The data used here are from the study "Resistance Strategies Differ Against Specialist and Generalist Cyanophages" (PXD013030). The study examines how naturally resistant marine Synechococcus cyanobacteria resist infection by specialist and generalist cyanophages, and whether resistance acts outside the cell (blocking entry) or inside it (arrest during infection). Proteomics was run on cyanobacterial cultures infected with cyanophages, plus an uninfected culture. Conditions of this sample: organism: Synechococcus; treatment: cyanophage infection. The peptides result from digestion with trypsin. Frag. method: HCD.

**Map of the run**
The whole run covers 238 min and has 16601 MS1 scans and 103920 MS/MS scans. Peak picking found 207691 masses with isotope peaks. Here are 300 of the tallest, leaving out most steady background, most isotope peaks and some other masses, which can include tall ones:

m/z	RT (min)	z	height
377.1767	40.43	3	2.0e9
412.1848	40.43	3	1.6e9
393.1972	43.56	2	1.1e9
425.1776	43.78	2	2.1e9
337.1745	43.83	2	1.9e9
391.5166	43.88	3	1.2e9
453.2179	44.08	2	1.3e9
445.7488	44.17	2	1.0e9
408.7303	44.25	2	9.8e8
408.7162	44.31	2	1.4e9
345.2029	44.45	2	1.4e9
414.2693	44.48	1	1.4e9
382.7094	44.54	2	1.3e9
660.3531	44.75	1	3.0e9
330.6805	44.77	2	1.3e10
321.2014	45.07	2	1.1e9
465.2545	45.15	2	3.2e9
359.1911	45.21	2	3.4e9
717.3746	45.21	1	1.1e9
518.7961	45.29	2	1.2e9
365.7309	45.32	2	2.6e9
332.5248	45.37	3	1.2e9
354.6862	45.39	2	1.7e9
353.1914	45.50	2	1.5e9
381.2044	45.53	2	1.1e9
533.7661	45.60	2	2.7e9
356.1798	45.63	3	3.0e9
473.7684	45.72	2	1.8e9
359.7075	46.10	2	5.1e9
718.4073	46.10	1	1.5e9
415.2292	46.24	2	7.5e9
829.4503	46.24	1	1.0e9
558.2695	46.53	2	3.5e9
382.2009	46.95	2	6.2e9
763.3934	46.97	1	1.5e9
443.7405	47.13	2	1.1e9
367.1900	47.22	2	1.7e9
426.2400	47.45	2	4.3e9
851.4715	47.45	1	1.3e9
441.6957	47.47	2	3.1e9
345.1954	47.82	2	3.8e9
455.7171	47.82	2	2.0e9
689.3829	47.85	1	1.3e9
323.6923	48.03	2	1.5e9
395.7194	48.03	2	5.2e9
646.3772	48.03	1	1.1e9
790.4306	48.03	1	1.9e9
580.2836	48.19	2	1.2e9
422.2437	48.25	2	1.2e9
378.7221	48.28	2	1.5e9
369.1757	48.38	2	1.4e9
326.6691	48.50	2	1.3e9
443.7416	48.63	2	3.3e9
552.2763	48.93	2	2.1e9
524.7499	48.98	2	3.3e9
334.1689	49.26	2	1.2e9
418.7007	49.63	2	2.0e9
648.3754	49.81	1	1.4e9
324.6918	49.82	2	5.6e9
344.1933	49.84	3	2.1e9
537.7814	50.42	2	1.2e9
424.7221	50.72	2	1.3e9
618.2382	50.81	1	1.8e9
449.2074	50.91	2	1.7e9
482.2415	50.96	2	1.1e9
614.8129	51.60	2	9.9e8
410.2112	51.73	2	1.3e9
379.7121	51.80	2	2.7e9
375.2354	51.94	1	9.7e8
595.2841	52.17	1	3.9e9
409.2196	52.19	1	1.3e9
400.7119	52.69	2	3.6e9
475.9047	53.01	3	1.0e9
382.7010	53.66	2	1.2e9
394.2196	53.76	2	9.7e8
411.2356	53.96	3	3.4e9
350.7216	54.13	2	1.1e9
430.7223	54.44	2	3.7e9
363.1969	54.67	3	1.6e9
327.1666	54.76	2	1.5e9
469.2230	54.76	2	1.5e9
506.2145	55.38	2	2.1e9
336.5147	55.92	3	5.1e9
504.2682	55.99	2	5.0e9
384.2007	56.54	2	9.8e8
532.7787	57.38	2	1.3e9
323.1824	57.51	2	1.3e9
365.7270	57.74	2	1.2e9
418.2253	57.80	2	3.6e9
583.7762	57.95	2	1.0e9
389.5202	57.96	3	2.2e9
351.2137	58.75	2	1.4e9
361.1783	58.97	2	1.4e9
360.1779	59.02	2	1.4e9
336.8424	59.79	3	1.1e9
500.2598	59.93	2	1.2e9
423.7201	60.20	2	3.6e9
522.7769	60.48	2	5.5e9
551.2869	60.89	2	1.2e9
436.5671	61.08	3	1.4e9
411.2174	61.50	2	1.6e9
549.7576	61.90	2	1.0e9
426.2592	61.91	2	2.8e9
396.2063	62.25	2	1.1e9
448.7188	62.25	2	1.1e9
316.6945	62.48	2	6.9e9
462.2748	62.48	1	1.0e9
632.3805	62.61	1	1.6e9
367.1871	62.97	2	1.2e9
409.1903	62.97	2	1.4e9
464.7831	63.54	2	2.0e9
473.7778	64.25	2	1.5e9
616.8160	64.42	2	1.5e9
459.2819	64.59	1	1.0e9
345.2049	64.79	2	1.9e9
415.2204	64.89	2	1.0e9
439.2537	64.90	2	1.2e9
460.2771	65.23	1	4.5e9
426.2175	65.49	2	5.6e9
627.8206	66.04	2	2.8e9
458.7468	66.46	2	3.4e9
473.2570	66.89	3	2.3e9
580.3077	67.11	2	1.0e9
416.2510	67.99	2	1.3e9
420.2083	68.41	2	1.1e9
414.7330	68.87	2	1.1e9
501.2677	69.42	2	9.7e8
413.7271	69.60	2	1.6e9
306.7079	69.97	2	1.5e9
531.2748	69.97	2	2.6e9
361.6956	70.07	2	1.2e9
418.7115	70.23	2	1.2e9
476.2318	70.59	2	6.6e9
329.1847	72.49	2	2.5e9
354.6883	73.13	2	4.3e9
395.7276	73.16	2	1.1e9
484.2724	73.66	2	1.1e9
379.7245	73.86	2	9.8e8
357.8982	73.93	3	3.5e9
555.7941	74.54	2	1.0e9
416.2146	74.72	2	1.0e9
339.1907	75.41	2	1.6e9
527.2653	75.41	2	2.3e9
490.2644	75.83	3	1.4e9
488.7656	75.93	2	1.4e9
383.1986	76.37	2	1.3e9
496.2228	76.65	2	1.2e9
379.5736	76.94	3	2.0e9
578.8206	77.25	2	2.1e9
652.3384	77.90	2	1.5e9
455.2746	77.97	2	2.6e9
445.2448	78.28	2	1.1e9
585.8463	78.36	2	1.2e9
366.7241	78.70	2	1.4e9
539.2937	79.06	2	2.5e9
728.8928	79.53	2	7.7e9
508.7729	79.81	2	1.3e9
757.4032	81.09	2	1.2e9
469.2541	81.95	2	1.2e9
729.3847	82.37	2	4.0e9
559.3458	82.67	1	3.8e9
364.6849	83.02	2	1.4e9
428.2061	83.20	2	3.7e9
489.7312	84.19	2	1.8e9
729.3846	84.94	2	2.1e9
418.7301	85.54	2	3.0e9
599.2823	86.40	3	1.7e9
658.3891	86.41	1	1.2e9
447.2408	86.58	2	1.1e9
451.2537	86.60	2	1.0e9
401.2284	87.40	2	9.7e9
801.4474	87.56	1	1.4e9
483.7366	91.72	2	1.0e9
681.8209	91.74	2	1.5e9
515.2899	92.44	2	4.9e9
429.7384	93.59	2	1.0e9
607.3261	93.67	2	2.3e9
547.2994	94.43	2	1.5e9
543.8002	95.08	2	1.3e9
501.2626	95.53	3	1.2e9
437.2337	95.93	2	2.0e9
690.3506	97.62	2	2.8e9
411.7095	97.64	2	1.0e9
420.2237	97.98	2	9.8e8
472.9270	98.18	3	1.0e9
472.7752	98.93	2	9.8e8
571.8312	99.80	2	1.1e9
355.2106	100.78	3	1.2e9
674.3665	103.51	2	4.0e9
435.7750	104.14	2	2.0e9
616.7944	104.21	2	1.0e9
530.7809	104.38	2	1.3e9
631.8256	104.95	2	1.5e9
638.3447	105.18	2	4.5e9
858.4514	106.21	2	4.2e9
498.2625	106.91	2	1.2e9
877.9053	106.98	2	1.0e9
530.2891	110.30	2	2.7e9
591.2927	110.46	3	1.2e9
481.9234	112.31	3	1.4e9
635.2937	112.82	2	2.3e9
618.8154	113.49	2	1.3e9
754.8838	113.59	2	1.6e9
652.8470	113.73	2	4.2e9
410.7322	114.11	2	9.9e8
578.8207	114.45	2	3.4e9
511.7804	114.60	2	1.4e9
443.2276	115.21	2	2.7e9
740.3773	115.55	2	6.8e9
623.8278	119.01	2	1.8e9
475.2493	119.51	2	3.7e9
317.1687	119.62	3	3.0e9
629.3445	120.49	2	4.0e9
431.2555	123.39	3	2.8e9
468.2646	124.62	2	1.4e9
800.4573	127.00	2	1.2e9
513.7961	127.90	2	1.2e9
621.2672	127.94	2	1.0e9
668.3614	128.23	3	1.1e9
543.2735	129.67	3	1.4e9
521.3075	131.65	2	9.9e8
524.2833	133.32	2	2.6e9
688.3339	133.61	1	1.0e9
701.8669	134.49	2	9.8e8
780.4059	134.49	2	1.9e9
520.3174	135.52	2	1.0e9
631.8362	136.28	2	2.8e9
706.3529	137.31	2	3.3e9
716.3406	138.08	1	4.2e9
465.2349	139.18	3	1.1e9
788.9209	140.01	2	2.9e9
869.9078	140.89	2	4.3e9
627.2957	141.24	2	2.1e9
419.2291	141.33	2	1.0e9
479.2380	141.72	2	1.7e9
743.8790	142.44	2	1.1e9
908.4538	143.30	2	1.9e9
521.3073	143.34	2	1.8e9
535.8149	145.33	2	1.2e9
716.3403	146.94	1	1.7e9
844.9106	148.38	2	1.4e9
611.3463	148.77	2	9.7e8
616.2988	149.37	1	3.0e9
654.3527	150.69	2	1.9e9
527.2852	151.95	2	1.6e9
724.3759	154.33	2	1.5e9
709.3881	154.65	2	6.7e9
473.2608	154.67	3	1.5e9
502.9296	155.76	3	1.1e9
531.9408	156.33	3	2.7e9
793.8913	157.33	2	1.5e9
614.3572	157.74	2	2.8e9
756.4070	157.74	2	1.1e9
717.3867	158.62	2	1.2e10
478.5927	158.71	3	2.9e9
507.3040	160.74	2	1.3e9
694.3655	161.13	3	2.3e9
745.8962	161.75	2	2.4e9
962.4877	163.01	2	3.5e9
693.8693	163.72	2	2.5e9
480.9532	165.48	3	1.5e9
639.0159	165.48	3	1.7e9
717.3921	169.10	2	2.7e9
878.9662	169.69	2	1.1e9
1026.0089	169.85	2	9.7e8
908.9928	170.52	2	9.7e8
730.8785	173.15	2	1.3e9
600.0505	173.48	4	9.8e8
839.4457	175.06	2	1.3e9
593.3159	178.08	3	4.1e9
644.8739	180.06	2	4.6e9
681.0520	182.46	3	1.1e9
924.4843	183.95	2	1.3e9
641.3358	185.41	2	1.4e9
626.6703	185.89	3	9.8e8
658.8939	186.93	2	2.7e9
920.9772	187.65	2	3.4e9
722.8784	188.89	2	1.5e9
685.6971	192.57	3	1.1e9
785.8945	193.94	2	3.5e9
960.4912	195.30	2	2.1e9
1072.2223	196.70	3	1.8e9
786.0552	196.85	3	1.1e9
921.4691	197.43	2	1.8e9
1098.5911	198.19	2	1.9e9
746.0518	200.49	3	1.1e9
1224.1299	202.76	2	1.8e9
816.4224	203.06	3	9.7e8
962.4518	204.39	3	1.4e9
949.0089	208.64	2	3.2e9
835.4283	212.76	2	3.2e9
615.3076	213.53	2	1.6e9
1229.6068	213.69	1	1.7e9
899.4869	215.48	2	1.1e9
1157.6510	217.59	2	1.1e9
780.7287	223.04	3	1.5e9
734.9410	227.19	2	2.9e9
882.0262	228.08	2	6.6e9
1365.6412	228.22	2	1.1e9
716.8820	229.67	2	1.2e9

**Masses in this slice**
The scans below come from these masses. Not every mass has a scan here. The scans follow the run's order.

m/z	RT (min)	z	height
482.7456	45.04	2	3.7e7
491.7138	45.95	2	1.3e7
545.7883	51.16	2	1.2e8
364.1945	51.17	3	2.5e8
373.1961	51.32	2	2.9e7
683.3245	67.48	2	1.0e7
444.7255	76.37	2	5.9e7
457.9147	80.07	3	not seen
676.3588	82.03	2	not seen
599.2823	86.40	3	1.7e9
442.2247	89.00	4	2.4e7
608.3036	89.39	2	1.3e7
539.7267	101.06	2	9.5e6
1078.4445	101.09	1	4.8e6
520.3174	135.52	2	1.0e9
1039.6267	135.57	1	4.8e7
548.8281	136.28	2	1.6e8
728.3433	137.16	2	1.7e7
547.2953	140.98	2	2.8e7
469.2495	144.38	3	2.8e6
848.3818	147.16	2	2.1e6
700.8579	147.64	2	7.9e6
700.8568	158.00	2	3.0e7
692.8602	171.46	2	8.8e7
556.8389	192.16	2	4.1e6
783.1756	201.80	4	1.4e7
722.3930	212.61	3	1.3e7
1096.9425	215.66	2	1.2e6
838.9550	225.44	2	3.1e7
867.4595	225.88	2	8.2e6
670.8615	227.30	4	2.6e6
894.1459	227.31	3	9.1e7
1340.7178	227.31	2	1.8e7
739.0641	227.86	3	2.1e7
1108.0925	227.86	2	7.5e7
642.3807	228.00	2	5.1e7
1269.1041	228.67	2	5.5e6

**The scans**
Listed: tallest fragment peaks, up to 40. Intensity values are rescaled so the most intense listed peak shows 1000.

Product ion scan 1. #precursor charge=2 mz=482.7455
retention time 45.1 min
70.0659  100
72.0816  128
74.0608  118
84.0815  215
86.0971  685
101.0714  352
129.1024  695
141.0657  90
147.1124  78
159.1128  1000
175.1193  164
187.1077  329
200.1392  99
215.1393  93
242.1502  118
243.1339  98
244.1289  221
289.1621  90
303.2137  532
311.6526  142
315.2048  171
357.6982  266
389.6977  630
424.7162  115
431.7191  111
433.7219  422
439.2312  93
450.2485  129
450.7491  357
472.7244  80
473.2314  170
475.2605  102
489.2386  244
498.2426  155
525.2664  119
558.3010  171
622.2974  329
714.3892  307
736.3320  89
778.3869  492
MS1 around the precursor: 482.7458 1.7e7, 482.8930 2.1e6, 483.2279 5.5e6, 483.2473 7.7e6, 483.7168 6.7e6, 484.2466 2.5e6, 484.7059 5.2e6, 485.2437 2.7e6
Top hit: SVGVM[+15.9949]GDKR [90%]
Identified fragments: 72.08 is V immonium, 84.08 is K-NH3 immonium, 159.11 is a2, 175.12 is y1, 187.11 is b2, 244.13 is b3, 303.21 is y2, 311.65 is y5++, 357.70 is y7-CH4SO++, 389.70 is y7++, 439.23 is y8++, 450.75 is p-CH4SO++, 475.26 is y4, 558.30 is y5-CH4SO, 622.30 is y5, 714.39 is y7-CH4SO, 778.39 is y7

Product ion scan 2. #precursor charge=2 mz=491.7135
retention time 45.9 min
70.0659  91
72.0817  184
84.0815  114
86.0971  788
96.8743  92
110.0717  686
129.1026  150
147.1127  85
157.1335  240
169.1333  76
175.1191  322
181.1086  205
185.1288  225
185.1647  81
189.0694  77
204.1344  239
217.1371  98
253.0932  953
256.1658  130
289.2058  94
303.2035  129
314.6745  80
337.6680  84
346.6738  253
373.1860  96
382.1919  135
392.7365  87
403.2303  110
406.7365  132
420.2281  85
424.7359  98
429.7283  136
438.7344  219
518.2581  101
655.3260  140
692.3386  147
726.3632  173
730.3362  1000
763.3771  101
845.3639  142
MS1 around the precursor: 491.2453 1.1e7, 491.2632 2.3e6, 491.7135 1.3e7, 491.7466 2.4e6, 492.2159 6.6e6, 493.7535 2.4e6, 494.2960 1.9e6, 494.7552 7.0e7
Top hit: HDPDDVER [98%]
Identified fragments: 70.07 is P immonium, 72.08 is V immonium, 110.07 is H immonium, 175.12 is y1, 253.09 is b2, 403.23 is y3, 518.26 is y4, 730.34 is y6, 845.36 is y7

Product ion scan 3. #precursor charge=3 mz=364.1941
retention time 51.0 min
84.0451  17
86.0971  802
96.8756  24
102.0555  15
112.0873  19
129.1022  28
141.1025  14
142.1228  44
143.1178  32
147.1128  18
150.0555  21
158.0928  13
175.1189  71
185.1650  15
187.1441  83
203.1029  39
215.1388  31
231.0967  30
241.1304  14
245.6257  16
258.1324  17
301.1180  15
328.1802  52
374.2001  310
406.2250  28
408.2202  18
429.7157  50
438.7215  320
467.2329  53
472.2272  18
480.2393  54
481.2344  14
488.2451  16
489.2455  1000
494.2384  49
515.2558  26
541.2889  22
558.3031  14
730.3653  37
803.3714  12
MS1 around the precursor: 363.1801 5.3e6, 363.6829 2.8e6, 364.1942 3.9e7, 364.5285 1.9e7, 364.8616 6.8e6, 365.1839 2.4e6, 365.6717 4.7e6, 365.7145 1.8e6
Top hit: ITETRPMSR [98%]
Identified fragments: 84.05 is E-H2O immonium, 86.10 is L/I immonium, 102.06 is E immonium, 112.09 is R-NH3 immonium, 158.09 is y1-NH3, 175.12 is y1, 187.14 is a2, 203.10 is int TE-CO, 215.14 is b2, 231.10 is int TE, 245.63 is y4++, 374.20 is y6++, 429.72 is y7-H2O++, 438.72 is y7++, 480.24 is y8-H2O++, 488.25 is int TETR, 489.25 is y8++, 730.37 is y6-NH3

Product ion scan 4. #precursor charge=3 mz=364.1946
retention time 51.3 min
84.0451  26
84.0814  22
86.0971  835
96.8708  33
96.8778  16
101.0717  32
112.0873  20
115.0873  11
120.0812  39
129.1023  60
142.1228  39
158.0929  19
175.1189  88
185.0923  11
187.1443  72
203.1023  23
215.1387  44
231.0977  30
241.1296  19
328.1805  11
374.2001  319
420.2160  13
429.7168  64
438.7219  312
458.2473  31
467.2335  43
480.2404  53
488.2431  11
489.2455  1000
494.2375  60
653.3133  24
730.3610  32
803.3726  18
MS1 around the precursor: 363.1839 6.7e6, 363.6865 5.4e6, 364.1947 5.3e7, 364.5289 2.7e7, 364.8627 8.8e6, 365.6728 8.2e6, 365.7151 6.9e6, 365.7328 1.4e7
Same precursor as scan 3 and at about the same time. The peaks in common include scan 3's b2, y1, y6++, y7++ and y8++.
Top hit: ITETRPMSR [98%]
Identified fragments: 84.05 is E-H2O immonium, 86.10 is L/I immonium, 112.09 is R-NH3 immonium, 158.09 is y1-NH3, 175.12 is y1, 187.14 is a2, 203.10 is int TE-CO, 215.14 is b2, 231.10 is int TE, 374.20 is y6++, 429.72 is y7-H2O++, 438.72 is y7++, 480.24 is y8-H2O++, 488.24 is int TETR, 489.25 is y8++, 730.36 is y6-NH3

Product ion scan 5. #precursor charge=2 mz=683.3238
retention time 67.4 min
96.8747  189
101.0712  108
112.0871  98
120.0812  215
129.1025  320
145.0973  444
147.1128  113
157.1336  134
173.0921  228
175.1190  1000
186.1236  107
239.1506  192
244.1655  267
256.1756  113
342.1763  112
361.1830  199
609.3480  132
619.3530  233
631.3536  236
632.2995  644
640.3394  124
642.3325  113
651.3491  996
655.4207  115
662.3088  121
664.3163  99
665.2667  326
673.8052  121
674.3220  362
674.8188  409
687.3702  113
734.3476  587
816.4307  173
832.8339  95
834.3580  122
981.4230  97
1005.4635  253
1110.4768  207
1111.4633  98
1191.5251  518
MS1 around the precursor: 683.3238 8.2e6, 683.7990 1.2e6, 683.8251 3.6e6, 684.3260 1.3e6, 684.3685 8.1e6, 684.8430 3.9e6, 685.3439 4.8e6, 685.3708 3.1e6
Top hit: VREFSDAAEADR [99%]
Identified fragments: 112.09 is R-NH3 immonium, 120.08 is F immonium, 175.12 is y1, 239.15 is b2-NH3, 256.18 is b2, 361.18 is y3, 632.30 is y6, 674.32 is p-H2O++, 674.82 is p-H2O++ 13C, 734.35 is b6, 834.36 is y8, 981.42 is y9, 1005.46 is b9, 1110.48 is y10, 1191.53 is b11

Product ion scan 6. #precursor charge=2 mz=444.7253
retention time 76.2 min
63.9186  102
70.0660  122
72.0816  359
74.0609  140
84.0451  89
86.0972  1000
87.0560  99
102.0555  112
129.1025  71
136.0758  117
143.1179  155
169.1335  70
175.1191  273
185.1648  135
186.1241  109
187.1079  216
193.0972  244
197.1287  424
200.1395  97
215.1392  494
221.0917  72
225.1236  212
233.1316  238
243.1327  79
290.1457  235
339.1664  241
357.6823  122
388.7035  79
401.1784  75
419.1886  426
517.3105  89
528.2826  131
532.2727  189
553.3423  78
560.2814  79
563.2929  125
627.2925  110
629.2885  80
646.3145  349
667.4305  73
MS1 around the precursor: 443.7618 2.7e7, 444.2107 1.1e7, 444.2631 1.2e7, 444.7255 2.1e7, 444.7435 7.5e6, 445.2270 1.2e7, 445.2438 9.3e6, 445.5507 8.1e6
Top hit: ELNIEDR [98%]
Identified fragments: 84.05 is E-H2O immonium, 86.10 is L/I immonium, 87.06 is N immonium, 102.06 is a1, 175.12 is y1, 215.14 is a2, 225.12 is b2-H2O, 243.13 is b2, 290.15 is y2, 339.17 is b3-H2O, 401.18 is y3-H2O, 419.19 is y3, 532.27 is y4, 629.29 is y5-NH3, 646.31 is y5

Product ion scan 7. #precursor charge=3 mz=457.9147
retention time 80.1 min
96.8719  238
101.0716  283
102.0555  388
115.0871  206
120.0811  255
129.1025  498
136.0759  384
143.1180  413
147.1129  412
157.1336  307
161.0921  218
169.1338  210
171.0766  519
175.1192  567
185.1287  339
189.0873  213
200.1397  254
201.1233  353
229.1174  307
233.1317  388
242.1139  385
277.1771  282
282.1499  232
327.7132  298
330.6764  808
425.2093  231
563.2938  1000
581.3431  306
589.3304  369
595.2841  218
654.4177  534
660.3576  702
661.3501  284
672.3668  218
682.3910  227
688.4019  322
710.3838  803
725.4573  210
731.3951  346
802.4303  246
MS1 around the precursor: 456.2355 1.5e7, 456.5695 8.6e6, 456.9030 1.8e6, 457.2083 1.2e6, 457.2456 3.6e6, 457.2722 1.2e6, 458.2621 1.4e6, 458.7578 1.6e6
Top hit: LDRPVEPPYQR via the M+2 peak [99%]
Identified fragments: 101.07 is Q immonium, 102.06 is E immonium, 136.08 is Y immonium, 175.12 is y1, 201.12 is a2, 229.12 is b2, 282.15 is y4++, 330.68 is y5++, 563.29 is y4, 581.34 is b5, 682.39 is a6, 710.38 is b6

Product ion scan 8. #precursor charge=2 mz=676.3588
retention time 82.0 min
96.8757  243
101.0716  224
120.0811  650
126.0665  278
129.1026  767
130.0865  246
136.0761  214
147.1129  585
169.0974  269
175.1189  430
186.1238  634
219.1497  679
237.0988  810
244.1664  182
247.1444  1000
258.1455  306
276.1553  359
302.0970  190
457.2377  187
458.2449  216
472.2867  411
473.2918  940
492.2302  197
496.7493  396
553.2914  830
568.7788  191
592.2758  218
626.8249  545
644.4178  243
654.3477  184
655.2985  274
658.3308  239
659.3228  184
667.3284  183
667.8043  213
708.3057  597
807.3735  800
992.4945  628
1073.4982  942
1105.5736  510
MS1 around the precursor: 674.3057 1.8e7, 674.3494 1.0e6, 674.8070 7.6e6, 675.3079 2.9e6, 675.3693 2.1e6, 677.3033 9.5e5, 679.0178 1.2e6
Top hit: VFIK[+57.0215]VSESEEK [90%]
Identified fragments: 120.08 is F immonium, 129.10 is y1-H2O, 130.09 is y1-NH3, 147.11 is y1, 219.15 is a2, 247.14 is b2, 258.15 is y2-H2O, 276.16 is y2, 492.23 is y4, 496.75 is y8++, 553.29 is y9++, 626.82 is y10++, 644.42 is b5, 708.31 is y6, 807.37 is y7, 992.49 is y8, 1105.57 is y9

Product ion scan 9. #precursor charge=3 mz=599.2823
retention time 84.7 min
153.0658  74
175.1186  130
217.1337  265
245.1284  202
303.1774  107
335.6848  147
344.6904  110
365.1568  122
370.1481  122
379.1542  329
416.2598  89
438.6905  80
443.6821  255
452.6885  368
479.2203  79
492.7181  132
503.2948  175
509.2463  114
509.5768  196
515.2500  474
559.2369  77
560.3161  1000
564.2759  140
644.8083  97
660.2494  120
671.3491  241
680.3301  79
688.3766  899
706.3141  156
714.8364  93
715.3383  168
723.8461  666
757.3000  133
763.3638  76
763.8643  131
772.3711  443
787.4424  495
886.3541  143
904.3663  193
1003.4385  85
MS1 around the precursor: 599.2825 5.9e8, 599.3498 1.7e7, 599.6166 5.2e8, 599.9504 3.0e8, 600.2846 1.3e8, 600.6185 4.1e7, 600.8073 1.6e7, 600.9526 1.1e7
Top hit: no confident match

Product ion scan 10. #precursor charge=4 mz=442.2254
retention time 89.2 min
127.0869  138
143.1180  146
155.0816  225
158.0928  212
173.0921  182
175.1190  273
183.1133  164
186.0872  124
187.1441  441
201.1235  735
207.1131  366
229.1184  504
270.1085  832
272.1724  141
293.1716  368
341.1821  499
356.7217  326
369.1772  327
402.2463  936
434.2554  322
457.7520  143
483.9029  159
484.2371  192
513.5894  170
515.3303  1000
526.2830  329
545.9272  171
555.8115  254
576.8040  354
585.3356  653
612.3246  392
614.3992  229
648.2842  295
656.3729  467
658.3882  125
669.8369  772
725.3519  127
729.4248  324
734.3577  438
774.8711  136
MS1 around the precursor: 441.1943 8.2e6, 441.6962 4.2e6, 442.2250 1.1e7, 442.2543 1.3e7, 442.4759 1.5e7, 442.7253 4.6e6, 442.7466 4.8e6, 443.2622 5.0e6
Top hit: INAEDATHNFRPAPGR [98%]
Identified fragments: 158.09 is y1-NH3, 175.12 is y1, 457.75 is y8++, 513.59 is y14+++, 526.28 is y9++, 576.80 is y10++, 612.32 is y11++, 669.84 is y12++, 725.35 is y13-H2O++, 734.36 is y13++

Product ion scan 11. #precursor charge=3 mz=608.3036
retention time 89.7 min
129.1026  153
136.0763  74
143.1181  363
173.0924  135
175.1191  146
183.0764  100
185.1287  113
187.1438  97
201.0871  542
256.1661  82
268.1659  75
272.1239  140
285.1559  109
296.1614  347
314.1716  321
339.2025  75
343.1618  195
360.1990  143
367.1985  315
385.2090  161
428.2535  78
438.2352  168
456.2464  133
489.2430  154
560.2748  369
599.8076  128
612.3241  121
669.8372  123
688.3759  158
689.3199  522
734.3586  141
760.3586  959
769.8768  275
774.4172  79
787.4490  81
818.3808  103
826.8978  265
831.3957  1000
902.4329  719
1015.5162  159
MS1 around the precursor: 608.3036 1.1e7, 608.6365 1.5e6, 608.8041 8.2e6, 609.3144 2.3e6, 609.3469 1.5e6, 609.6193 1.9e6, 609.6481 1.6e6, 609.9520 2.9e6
Top hit: [+57.0215]-INAEDATHNFRPAPGR [35%]
Identified fragments: 143.12 is a1, 175.12 is y1, 285.16 is b2, 612.32 is y11++, 669.84 is y12++, 734.36 is y13++, 769.88 is y14++, 818.38 is y15-NH3++, 826.90 is y15++

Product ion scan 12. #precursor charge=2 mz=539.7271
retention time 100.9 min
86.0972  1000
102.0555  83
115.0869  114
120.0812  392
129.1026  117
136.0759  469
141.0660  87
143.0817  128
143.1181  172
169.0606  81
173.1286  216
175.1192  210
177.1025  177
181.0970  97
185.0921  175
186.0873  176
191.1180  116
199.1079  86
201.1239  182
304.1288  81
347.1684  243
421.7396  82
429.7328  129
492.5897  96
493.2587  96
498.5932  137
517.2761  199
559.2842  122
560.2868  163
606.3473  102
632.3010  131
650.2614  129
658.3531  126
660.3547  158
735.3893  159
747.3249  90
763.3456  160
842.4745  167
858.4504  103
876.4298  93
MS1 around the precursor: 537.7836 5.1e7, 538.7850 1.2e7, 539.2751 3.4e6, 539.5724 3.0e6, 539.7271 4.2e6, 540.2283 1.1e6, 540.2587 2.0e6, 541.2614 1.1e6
Top hit: [-17.0265]-QGYDDGLGDR [99%]
Identified fragments: 86.10 is L/I immonium, 136.08 is Y immonium, 141.07 is a2, 169.06 is b2, 175.12 is y1, 304.13 is a3, 347.17 is y3, 517.28 is y5, 632.30 is y6, 747.32 is y7

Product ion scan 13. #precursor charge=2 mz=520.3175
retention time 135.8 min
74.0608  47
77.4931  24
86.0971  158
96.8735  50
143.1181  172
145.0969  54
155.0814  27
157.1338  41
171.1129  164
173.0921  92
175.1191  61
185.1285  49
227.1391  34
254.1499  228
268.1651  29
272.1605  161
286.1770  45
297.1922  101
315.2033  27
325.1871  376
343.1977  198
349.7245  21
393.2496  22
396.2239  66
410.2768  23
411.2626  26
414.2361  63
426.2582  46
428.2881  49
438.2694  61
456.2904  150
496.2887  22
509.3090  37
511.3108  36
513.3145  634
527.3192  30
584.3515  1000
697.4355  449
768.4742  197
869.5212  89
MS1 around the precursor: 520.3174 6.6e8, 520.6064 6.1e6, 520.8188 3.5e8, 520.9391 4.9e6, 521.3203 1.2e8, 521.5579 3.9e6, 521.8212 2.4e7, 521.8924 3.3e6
Top hit: GLTAIAGPLAR [99%]
Identified fragments: 74.06 is T immonium, 86.10 is L/I immonium, 143.12 is a2, 145.10 is int TA-CO, 155.08 is int GP, 157.13 is int AI-CO, 171.11 is b2, 173.09 is int TA, 175.12 is y1, 185.13 is int AI, 254.15 is b3-H2O, 268.17 is int GPL, 272.16 is b3, 286.18 is int LTA, 315.20 is a4, 325.19 is b4-H2O, 343.20 is b4, 426.26 is y9-H2O++, 438.27 is b5-H2O, 496.29 is y5-NH3, 509.31 is b6-H2O, 511.31 is p-H2O++, 513.31 is y5, 527.32 is b6, 697.44 is y7, 768.47 is y8, 869.52 is y9

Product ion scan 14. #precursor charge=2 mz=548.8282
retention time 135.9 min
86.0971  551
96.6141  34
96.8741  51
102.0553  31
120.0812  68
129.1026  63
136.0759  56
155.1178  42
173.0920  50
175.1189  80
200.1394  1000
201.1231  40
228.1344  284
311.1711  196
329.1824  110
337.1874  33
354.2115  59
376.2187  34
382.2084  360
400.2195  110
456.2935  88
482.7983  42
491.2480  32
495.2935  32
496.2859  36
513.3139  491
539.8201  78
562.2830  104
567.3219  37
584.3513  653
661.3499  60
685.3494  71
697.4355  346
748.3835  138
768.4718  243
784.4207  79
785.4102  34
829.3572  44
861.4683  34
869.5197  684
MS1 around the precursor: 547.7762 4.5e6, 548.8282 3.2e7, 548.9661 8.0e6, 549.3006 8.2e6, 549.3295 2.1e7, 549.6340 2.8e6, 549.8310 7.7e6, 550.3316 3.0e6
Compared with scan 13, this peptide measures about 57.02 Da heavier. Shared peaks include scan 13's y1, y5, y7, y8 and y9. Shifted by that mass: that scan's b2 to 228.13, b3 to 329.18, b4 to 400.22.
Top hit: [+57.0215]-GLTAIAGPLAR [65%]
Identified fragments: 86.10 is L/I immonium, 173.09 is int TA, 175.12 is y1, 200.14 is a2, 228.13 is b2, 311.17 is b3-H2O, 329.18 is b3, 382.21 is b4-H2O, 400.22 is b4, 456.29 is y4, 482.80 is y10-H2O++, 495.29 is b5-H2O, 496.29 is y5-NH3, 513.31 is y5, 539.82 is p-H2O++, 567.32 is y6-NH3, 697.44 is y7, 768.47 is y8, 869.52 is y9

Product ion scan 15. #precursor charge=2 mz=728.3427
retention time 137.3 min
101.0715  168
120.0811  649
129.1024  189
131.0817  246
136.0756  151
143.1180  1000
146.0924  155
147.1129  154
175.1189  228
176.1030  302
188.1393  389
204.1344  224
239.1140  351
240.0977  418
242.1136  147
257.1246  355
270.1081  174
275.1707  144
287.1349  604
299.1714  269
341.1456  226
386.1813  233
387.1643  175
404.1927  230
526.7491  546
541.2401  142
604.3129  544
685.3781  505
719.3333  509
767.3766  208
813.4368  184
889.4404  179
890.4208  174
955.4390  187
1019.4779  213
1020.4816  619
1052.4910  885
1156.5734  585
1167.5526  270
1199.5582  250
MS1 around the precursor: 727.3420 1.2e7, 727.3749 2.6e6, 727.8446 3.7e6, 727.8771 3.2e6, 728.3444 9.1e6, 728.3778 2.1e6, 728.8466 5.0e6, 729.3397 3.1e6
Top hit: QQFPGMYPTMAGK [99%]
Identified fragments: 101.07 is a1, 120.08 is F immonium, 129.10 is y1-H2O, 136.08 is Y immonium, 147.11 is y1, 204.13 is y2, 239.11 is b2-H2O, 240.10 is b2-NH3, 257.12 is b2, 275.17 is y3, 386.18 is b3-H2O, 387.16 is b3-NH3, 404.19 is b3, 526.75 is y10++, 541.24 is b5-NH3, 604.31 is y6, 719.33 is p-H2O++, 767.38 is y7, 955.44 is y9, 1052.49 is y10, 1199.56 is y11

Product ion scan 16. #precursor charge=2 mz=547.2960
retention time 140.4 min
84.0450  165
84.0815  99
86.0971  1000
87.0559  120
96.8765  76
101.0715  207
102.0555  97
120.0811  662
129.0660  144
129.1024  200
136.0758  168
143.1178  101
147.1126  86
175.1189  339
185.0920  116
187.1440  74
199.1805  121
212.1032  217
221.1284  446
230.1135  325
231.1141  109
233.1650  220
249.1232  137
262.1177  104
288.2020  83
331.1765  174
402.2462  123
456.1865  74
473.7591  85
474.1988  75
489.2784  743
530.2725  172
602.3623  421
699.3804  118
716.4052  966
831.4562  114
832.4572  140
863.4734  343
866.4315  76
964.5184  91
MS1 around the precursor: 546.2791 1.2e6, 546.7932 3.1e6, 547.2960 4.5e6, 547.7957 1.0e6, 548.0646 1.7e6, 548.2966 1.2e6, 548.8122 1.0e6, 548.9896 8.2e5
Top hit: no reliable match
Some peaks fit a peptide that may have been co-isolated: GATFNLSNLR (2+, m/z 546.79): 129.07 is b2, 175.12 is y1, 230.11 is b3, 288.20 is y2, 402.25 is y3, 489.28 is y4, 602.36 is y5, 716.41 is y6, 863.47 is y7, 964.52 is y8

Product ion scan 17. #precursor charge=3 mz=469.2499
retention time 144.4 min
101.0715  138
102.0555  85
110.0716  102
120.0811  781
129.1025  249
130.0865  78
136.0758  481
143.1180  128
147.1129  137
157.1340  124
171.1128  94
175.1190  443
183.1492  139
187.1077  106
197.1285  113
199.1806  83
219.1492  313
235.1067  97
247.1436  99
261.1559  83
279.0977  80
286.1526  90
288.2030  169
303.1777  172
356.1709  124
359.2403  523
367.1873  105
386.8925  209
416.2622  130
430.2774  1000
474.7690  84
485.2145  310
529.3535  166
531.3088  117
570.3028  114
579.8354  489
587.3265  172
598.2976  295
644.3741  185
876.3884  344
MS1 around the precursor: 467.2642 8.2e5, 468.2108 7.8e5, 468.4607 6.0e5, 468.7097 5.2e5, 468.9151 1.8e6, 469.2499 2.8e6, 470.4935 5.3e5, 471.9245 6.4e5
Top hit: AFHEIYDVAALR via the M+1 peak [99%]
Identified fragments: 102.06 is E immonium, 110.07 is H immonium, 120.08 is F immonium, 136.08 is Y immonium, 143.12 is int VA-CO, 171.11 is int VA, 175.12 is y1, 279.10 is int YD, 288.20 is y2, 356.17 is b3, 359.24 is y3, 430.28 is y4, 485.21 is b4, 570.30 is a5, 598.30 is b5, 644.37 is y6, 876.39 is b7

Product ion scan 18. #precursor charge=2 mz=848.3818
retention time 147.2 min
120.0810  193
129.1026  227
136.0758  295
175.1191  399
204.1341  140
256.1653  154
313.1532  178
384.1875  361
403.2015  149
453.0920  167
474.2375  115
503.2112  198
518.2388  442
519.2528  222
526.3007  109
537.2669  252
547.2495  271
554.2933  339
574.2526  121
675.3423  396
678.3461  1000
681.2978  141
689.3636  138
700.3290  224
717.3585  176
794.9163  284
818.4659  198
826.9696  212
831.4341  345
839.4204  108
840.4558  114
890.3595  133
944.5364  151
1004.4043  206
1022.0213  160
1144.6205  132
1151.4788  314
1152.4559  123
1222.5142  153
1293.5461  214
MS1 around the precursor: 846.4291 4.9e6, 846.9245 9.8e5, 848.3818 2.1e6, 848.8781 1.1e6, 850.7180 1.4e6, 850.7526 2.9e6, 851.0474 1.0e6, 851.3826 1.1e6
Top hit: AALM[+15.9949]AAFNAADDPMDR [99%]
Identified fragments: 120.08 is F immonium, 175.12 is y1, 256.17 is b3, 403.20 is b4, 474.24 is b5, 518.24 is y4, 890.36 is y8, 1004.40 is y9, 1151.48 is y10, 1222.51 is y11, 1293.55 is y12

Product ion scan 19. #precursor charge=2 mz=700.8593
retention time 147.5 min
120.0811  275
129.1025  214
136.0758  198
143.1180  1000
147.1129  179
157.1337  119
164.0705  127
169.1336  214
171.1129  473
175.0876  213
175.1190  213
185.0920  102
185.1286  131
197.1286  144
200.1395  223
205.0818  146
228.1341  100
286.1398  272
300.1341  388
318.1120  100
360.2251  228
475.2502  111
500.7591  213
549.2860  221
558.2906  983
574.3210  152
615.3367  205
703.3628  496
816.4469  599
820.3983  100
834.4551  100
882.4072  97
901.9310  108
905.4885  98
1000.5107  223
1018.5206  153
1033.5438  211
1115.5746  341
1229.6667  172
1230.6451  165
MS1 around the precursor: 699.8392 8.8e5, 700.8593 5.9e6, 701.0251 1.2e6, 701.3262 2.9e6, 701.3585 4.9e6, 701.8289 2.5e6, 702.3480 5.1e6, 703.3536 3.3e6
Top hit: GLDPW[+15.9949]IEVDGGVK [90%]
Identified fragments: 129.10 is y1-H2O, 143.12 is a2, 147.11 is y1, 171.11 is b2, 286.14 is b3, 300.13 is int PW[+15.9949], 360.23 is y4, 475.25 is y5, 500.76 is y9-H2O++, 549.29 is y10-H2O++, 558.29 is y10++, 574.32 is y6, 703.36 is y7, 816.45 is y8, 1000.51 is y9-H2O, 1018.52 is y9, 1115.57 is y10

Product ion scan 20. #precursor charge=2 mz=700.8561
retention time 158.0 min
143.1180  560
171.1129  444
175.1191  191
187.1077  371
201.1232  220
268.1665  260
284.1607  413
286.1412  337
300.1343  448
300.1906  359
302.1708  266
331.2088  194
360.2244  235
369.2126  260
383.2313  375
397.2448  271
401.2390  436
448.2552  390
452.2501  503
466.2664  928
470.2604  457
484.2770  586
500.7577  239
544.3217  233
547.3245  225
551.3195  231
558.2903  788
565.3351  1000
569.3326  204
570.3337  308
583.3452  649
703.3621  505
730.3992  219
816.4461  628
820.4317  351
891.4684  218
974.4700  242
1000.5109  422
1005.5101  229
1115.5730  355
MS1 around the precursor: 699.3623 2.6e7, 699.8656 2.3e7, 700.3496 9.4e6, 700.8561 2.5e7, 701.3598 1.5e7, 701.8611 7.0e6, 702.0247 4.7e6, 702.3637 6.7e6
Top hit: GLDPW[+15.9949]IEVDGGVK [35%]
Identified fragments: 143.12 is a2, 171.11 is b2, 286.14 is b3, 360.22 is y4, 500.76 is y9-H2O++, 558.29 is y10++, 703.36 is y7, 816.45 is y8, 1000.51 is y9-H2O, 1115.57 is y10

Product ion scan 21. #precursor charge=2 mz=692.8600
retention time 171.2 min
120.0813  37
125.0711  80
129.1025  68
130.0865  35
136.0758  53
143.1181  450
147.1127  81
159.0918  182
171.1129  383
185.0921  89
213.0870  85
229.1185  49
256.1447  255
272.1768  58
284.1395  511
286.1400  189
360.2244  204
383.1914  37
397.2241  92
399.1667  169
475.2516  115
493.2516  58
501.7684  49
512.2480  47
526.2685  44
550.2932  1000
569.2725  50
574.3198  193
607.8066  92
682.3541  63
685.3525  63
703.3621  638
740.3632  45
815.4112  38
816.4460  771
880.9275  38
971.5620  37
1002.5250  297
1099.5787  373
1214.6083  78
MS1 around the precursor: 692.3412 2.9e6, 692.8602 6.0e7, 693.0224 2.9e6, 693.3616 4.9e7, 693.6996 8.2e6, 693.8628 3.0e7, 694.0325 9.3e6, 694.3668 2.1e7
Relative to scan 19, the neutral mass is about 16.00 Da lighter. The peaks in common include scan 19's b2, b3, y1, y4, y5, y6, y7 and y8. Shifted by that mass, divided by the ion's charge: that scan's y9 to 1002.53, y10 to 1099.58, y10++ to 550.29.
Top hit: GLDPWIEVDGGVK [99%]
Identified fragments: 129.10 is y1-H2O, 130.09 is y1-NH3, 143.12 is a2, 147.11 is y1, 159.09 is W immonium, 171.11 is b2, 185.09 is int DP-CO, 213.09 is int DP, 229.12 is int LD, 256.14 is int PW-CO, 284.14 is int PW, 286.14 is b3, 360.22 is y4, 383.19 is b4, 397.22 is int PWI, 399.17 is int DPW, 475.25 is y5, 493.25 is y9-NH3++, 501.77 is y9++, 512.25 is int LDPW, 526.27 is int PWIE, 550.29 is y10++, 569.27 is b5, 574.32 is y6, 607.81 is y11++, 682.35 is b6, 685.35 is y7-H2O, 703.36 is y7, 740.36 is int PWIEVD, 816.45 is y8, 1002.53 is y9, 1099.58 is y10, 1214.61 is y11

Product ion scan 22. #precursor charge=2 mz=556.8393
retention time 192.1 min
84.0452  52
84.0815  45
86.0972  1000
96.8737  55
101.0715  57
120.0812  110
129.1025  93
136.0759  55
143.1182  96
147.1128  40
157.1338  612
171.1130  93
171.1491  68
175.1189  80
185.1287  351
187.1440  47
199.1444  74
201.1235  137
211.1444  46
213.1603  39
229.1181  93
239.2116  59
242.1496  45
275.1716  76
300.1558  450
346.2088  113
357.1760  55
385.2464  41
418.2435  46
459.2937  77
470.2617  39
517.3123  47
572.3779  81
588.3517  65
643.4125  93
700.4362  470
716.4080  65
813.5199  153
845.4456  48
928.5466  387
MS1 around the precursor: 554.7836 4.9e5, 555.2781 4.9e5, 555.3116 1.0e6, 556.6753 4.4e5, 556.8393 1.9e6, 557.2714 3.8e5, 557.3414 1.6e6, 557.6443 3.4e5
Top hit: ALDLGALIAGAK [99%]
Identified fragments: 84.08 is K-NH3 immonium, 86.10 is L/I immonium, 129.10 is y1-H2O, 143.12 is int LG-CO, 147.11 is y1, 157.13 is a2, 171.11 is int LG, 185.13 is b2, 201.12 is y2-NH3, 229.12 is int LD, 242.15 is int LGA, 275.17 is y3, 300.16 is b3, 346.21 is y4, 357.18 is int DLGA, 459.29 is y5, 470.26 is b5, 572.38 is y6, 643.41 is y7, 700.44 is y8, 813.52 is y9, 928.55 is y10

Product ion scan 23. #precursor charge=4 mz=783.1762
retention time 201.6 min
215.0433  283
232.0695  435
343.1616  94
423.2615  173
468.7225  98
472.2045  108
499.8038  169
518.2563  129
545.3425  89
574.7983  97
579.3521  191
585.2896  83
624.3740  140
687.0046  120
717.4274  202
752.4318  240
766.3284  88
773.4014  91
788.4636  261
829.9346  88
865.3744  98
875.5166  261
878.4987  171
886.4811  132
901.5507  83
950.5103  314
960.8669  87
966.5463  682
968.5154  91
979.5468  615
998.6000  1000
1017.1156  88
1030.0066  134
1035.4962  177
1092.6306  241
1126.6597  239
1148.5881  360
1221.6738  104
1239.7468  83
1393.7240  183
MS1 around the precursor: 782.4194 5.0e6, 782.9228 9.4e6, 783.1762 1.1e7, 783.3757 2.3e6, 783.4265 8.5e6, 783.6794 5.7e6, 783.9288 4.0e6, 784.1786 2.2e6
Top hit: AC[+57.0215]PSC[+57.0215]GGLGHVAVLPGKDLLQPLATATGLVR via the M+1 peak [90%]
Identified fragments: 499.80 is y10++, 545.34 is y5, 624.37 is int PGKDLL, 717.43 is y7, 788.46 is y8, 875.52 is y17++, 901.55 is y9, 966.55 is y29+++, 998.60 is y10, 1017.12 is y20++, 1126.66 is y11, 1239.75 is y12

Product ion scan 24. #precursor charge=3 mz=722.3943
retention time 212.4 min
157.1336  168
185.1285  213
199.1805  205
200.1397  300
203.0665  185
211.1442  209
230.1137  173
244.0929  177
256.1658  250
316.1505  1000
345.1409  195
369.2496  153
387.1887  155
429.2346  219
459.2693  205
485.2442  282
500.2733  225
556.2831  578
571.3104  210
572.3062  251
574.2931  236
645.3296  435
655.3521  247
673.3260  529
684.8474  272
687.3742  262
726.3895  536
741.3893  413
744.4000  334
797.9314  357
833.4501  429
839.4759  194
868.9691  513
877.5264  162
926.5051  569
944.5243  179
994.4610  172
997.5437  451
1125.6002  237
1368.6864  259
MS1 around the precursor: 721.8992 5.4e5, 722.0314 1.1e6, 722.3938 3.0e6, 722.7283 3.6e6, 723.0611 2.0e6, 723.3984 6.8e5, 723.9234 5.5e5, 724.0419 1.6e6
Top hit: SDLLAALIDQQASIAVAGSHGK [99%]
Identified fragments: 157.13 is int LA-CO, 185.13 is int LA, 203.07 is b2, 244.09 is int DQ, 256.17 is int LAA, 316.15 is b3, 369.25 is int LLAA, 429.23 is b4, 485.24 is y5, 500.27 is b5, 556.28 is y6, 571.31 is b6, 655.35 is y7, 684.85 is y14++, 726.39 is y8, 741.39 is y15++, 797.93 is y16++, 833.45 is y17++, 839.48 is y9, 868.97 is y18++, 926.51 is y10, 997.54 is y11, 1125.60 is y12, 1368.69 is y14

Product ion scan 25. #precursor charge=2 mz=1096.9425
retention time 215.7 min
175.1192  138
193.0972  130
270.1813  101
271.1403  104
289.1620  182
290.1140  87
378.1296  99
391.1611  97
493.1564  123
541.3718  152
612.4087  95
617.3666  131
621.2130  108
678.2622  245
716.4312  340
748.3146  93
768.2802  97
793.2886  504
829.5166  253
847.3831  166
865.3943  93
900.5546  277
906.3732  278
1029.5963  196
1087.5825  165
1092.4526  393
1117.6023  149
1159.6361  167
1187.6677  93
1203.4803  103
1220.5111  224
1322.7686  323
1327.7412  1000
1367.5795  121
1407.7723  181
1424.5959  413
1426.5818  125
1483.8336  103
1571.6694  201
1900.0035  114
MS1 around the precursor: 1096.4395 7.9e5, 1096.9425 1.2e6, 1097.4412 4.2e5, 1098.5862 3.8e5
Top hit: DDFDQFGFQWIDC[+57.0215]NDNR via the M+1 peak [99%]
Identified fragments: 175.12 is y1, 289.16 is y2, 378.13 is b3, 391.16 is int FDQ, 493.16 is b4, 621.21 is b5, 678.26 is y5, 768.28 is b6, 793.29 is y6, 906.37 is y7, 1092.45 is y8, 1203.48 is y9-NH3, 1220.51 is y9, 1367.58 is y10, 1424.60 is y11, 1571.67 is y12

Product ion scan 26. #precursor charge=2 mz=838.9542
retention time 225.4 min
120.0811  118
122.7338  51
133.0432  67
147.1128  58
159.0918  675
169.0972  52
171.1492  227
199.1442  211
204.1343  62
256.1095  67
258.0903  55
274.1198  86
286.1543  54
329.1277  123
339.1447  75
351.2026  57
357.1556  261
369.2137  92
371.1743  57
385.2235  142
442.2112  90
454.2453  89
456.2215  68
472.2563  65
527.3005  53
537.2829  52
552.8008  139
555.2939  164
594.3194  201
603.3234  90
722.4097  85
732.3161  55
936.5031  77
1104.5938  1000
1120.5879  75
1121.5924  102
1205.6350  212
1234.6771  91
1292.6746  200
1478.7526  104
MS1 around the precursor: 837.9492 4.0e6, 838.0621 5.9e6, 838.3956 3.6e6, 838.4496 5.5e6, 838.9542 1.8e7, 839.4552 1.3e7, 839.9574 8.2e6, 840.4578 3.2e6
Top hit: VVWSTPAVDFSDLLK [90%]
Identified fragments: 120.08 is F immonium, 147.11 is y1, 159.09 is W immonium, 169.10 is int PA, 171.15 is a2, 199.14 is b2, 256.11 is int WS-H2O, 274.12 is int WS, 286.15 is int VW, 369.21 is int TPAV, 385.22 is b3, 454.25 is b4-H2O, 472.26 is b4, 552.80 is y10++, 555.29 is b5-H2O, 594.32 is y11-H2O++, 603.32 is y11++, 722.41 is y6, 936.50 is y8, 1104.59 is y10, 1205.64 is y11, 1292.67 is y12, 1478.75 is y13

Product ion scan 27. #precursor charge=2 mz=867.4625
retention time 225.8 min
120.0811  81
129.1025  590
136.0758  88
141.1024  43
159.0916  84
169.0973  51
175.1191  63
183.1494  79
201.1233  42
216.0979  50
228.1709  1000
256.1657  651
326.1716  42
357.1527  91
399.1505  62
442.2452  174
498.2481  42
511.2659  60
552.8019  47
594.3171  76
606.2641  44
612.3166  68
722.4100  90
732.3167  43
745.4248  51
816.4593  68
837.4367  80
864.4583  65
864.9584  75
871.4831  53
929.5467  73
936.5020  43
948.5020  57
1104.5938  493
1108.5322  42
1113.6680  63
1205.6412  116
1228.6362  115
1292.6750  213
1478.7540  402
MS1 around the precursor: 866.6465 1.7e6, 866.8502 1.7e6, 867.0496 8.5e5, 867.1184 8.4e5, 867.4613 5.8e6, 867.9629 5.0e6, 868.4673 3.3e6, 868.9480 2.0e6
Relative to scan 26, this peptide measures about 57.02 Da heavier. The peaks in common include that scan's y6, y8, y10, y10++, y11, y12 and y13. Moved by the same mass: that scan's b2 to 256.17, b3 to 442.25.
Top hit: [+57.0215]-VVWSTPAVDFSDLLK [60%]
Identified fragments: 120.08 is F immonium, 129.10 is a1, 141.10 is int PA-CO, 159.09 is W immonium, 169.10 is int PA, 228.17 is a2, 256.17 is b2, 442.25 is b3, 511.27 is b4-H2O, 552.80 is y10++, 594.32 is y11-H2O++, 612.32 is b5-H2O, 722.41 is y6, 837.44 is y7, 936.50 is y8, 1104.59 is y10, 1205.64 is y11, 1292.68 is y12, 1478.75 is y13

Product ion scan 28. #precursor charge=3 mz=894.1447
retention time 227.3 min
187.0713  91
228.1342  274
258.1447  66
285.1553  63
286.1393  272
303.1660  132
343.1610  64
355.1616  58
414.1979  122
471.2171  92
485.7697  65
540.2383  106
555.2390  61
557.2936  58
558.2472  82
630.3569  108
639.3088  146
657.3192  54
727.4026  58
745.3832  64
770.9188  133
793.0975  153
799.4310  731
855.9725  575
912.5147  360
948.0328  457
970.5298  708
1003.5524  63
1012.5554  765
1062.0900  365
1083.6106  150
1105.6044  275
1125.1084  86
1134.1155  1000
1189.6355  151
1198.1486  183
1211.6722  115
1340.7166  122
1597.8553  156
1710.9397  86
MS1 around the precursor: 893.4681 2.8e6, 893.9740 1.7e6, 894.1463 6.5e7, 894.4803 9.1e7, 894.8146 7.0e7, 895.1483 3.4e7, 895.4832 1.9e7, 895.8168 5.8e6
Top hit: ADVQGSVEAILGSLEQLPKDEVQVR [99%]
Identified fragments: 187.07 is b2, 228.13 is int VQ, 258.14 is a3, 285.16 is int VQG, 286.14 is b3, 343.16 is int DVQ, 414.20 is b4, 471.22 is b5, 485.77 is y8++, 540.24 is b6-H2O, 558.25 is b6, 630.36 is y5, 639.31 is b7-H2O, 657.32 is b7, 727.40 is y12++, 745.38 is y6, 770.92 is y13++, 799.43 is y14++, 855.97 is y15++, 912.51 is y16++, 948.03 is y17++, 970.53 is y8, 1003.55 is y18-H2O++, 1012.56 is y18++, 1062.09 is y19++, 1083.61 is y9, 1105.60 is y20++, 1125.11 is y21-H2O++, 1134.12 is y21++, 1189.64 is y22-NH3++, 1198.15 is y22++, 1211.67 is y10, 1340.72 is b14, 1597.86 is y14, 1710.94 is y15

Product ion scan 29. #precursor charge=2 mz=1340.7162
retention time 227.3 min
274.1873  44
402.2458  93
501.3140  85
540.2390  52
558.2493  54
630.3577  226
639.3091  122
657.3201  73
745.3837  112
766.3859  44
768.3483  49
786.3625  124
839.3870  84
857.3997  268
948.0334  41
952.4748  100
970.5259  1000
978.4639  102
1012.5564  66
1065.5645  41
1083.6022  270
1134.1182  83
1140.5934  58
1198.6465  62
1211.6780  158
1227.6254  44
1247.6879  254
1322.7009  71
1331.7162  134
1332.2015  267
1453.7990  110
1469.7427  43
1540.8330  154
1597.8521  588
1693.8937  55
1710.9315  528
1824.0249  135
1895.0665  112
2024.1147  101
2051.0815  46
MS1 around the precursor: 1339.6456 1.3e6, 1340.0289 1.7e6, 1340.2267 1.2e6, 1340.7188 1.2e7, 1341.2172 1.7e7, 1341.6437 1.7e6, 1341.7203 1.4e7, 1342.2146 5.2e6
The same neutral mass as scan 28, at another charge and at about the same time. Shared peaks include scan 28's y6, y8, y10, y14, y15, y17++, y18++ and y21++.
Top hit: ADVQGSVEAILGSLEQLPKDEVQVR [99%]
Identified fragments: 274.19 is y2, 402.25 is y3, 501.31 is y4, 540.24 is b6-H2O, 558.25 is b6, 630.36 is y5, 639.31 is b7-H2O, 657.32 is b7, 745.38 is y6, 768.35 is b8-H2O, 786.36 is b8, 839.39 is b9-H2O, 857.40 is b9, 948.03 is y17++, 952.47 is b10-H2O, 970.53 is y8, 1012.56 is y18++, 1065.56 is b11-H2O, 1134.12 is y21++, 1140.59 is b12, 1211.68 is y10, 1227.63 is b13, 1247.69 is y23++, 1322.70 is b14-H2O, 1331.72 is p-H2O++, 1332.20 is p-NH3++, 1453.80 is y12, 1469.74 is b15, 1540.83 is y13, 1597.85 is y14, 1710.93 is y15, 1824.02 is y16, 1895.07 is y17, 2024.11 is y18, 2051.08 is b20

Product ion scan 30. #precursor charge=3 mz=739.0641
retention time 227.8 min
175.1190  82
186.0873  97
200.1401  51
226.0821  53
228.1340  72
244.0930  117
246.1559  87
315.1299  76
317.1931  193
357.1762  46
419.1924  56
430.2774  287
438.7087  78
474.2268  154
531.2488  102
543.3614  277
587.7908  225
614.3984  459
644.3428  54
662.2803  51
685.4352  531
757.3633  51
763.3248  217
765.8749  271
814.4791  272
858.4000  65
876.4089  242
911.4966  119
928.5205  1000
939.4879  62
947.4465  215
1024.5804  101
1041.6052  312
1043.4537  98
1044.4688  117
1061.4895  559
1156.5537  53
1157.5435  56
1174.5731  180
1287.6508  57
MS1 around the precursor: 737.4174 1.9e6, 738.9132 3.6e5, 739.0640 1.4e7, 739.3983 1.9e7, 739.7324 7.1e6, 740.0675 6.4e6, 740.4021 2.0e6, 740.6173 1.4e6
Top hit: TPGYTGADLANLLNEAAILAAR [95%]
Identified fragments: 175.12 is y1, 186.09 is int AN, 226.08 is int NE-H2O, 228.13 is a3, 244.09 is int NE, 246.16 is y2, 315.13 is int NEA, 317.19 is y3, 357.18 is int LNE, 419.19 is b4, 430.28 is y4, 543.36 is y5, 614.40 is y6, 685.44 is y7, 763.32 is b8, 814.48 is y8, 858.40 is b9-H2O, 876.41 is b9, 911.50 is y9-NH3, 928.52 is y9, 947.45 is b10, 1024.58 is y10-NH3, 1041.61 is y10, 1044.47 is b11-NH3, 1061.49 is b11, 1156.55 is b12-H2O, 1157.54 is b12-NH3, 1174.57 is b12, 1287.65 is b13

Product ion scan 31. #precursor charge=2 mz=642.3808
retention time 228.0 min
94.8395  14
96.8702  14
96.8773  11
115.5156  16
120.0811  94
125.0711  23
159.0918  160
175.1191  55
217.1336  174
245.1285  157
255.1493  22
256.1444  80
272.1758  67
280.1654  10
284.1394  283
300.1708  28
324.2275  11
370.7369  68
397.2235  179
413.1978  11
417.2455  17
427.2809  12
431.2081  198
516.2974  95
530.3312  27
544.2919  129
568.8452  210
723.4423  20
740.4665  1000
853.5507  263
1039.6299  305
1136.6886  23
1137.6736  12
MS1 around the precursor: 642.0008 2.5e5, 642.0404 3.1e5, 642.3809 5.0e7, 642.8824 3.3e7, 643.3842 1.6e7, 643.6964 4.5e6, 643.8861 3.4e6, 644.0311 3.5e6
Top hit: FPWLPLLLER [99%]
Identified fragments: 120.08 is F immonium, 159.09 is W immonium, 175.12 is y1, 217.13 is a2, 245.13 is b2, 256.14 is int PW-CO, 272.18 is int WL-CO, 284.14 is int PW, 300.17 is int WL, 324.23 is int LPL, 370.74 is y6++, 397.22 is int PWL, 413.20 is b3-H2O, 417.25 is y3, 427.28 is y7++, 431.21 is b3, 516.30 is a4, 530.33 is y4, 544.29 is b4, 568.85 is y9++, 723.44 is y6-NH3, 740.47 is y6, 853.55 is y7, 1039.63 is y8, 1136.69 is y9

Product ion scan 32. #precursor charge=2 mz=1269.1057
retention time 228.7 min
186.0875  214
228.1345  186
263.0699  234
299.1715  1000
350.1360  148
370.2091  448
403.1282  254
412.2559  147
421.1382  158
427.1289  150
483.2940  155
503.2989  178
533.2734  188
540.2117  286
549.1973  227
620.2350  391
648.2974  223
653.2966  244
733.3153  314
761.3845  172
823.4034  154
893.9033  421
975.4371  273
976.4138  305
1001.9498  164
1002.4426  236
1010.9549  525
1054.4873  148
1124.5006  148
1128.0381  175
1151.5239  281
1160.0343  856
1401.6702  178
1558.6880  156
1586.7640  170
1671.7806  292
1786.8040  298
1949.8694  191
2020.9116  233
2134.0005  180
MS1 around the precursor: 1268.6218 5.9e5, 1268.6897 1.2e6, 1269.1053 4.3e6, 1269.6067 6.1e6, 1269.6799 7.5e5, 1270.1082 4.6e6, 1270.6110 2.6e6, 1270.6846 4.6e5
Top hit: DM[+15.9949]SAQALNEFK[+57.0215]SYLDYAINALS [70%]
Identified fragments: 186.09 is int NA, 228.13 is int LN, 263.07 is b2, 299.17 is int ALN, 350.14 is int DYA, 370.21 is int AINA, 403.13 is b4-H2O, 412.26 is int INAL, 421.14 is b4, 549.20 is b5, 620.24 is b6, 733.32 is b7, 893.90 is b15++, 975.44 is b16++, 976.41 is b9, 1001.95 is b17-H2O++, 1002.44 is b17-NH3++, 1010.95 is b17++, 1124.50 is b19++, 1151.52 is b20-NH3++, 1160.03 is b20++, 1558.69 is b13, 1671.78 is b14, 1786.80 is b15, 1949.87 is b16, 2020.91 is b17, 2134.00 is b18

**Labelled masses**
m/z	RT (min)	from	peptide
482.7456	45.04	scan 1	SVGVM[+15.9949]GDKR
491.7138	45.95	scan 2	HDPDDVER
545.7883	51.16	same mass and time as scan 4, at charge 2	ITETRPMSR
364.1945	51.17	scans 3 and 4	ITETRPMSR
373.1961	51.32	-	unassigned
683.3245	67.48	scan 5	VREFSDAAEADR
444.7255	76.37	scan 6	ELNIEDR
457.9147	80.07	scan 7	LDRPVEPPYQR via the M+2 peak
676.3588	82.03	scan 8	VFIK[+57.0215]VSESEEK
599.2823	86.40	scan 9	unassigned
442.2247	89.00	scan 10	INAEDATHNFRPAPGR
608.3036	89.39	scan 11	[+57.0215]-INAEDATHNFRPAPGR (only a guess)
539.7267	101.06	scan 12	[-17.0265]-QGYDDGLGDR
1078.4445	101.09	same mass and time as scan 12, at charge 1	[-17.0265]-QGYDDGLGDR
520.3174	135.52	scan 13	GLTAIAGPLAR
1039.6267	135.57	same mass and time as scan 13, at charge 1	GLTAIAGPLAR
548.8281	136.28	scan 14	[+57.0215]-GLTAIAGPLAR (uncertain)
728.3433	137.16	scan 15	QQFPGMYPTMAGK
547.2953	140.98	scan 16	unassigned
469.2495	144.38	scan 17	AFHEIYDVAALR via the M+1 peak
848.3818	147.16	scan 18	AALM[+15.9949]AAFNAADDPMDR
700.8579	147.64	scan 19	GLDPW[+15.9949]IEVDGGVK
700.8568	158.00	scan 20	GLDPW[+15.9949]IEVDGGVK (only a guess)
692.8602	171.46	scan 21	GLDPWIEVDGGVK
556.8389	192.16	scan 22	ALDLGALIAGAK
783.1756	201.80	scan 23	AC[+57.0215]PSC[+57.0215]GGLGHVAVLPGKDLLQPLATATGLVR via the M+1 peak
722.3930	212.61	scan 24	SDLLAALIDQQASIAVAGSHGK
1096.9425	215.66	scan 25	DDFDQFGFQWIDC[+57.0215]NDNR via the M+1 peak
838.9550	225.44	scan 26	VVWSTPAVDFSDLLK
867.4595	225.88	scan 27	[+57.0215]-VVWSTPAVDFSDLLK (uncertain)
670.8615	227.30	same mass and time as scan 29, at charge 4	ADVQGSVEAILGSLEQLPKDEVQVR
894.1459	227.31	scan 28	ADVQGSVEAILGSLEQLPKDEVQVR
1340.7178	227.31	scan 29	ADVQGSVEAILGSLEQLPKDEVQVR
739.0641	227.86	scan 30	TPGYTGADLANLLNEAAILAAR
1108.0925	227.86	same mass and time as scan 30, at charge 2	TPGYTGADLANLLNEAAILAAR
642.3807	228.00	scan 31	FPWLPLLLER
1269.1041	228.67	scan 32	DM[+15.9949]SAQALNEFK[+57.0215]SYLDYAINALS (uncertain)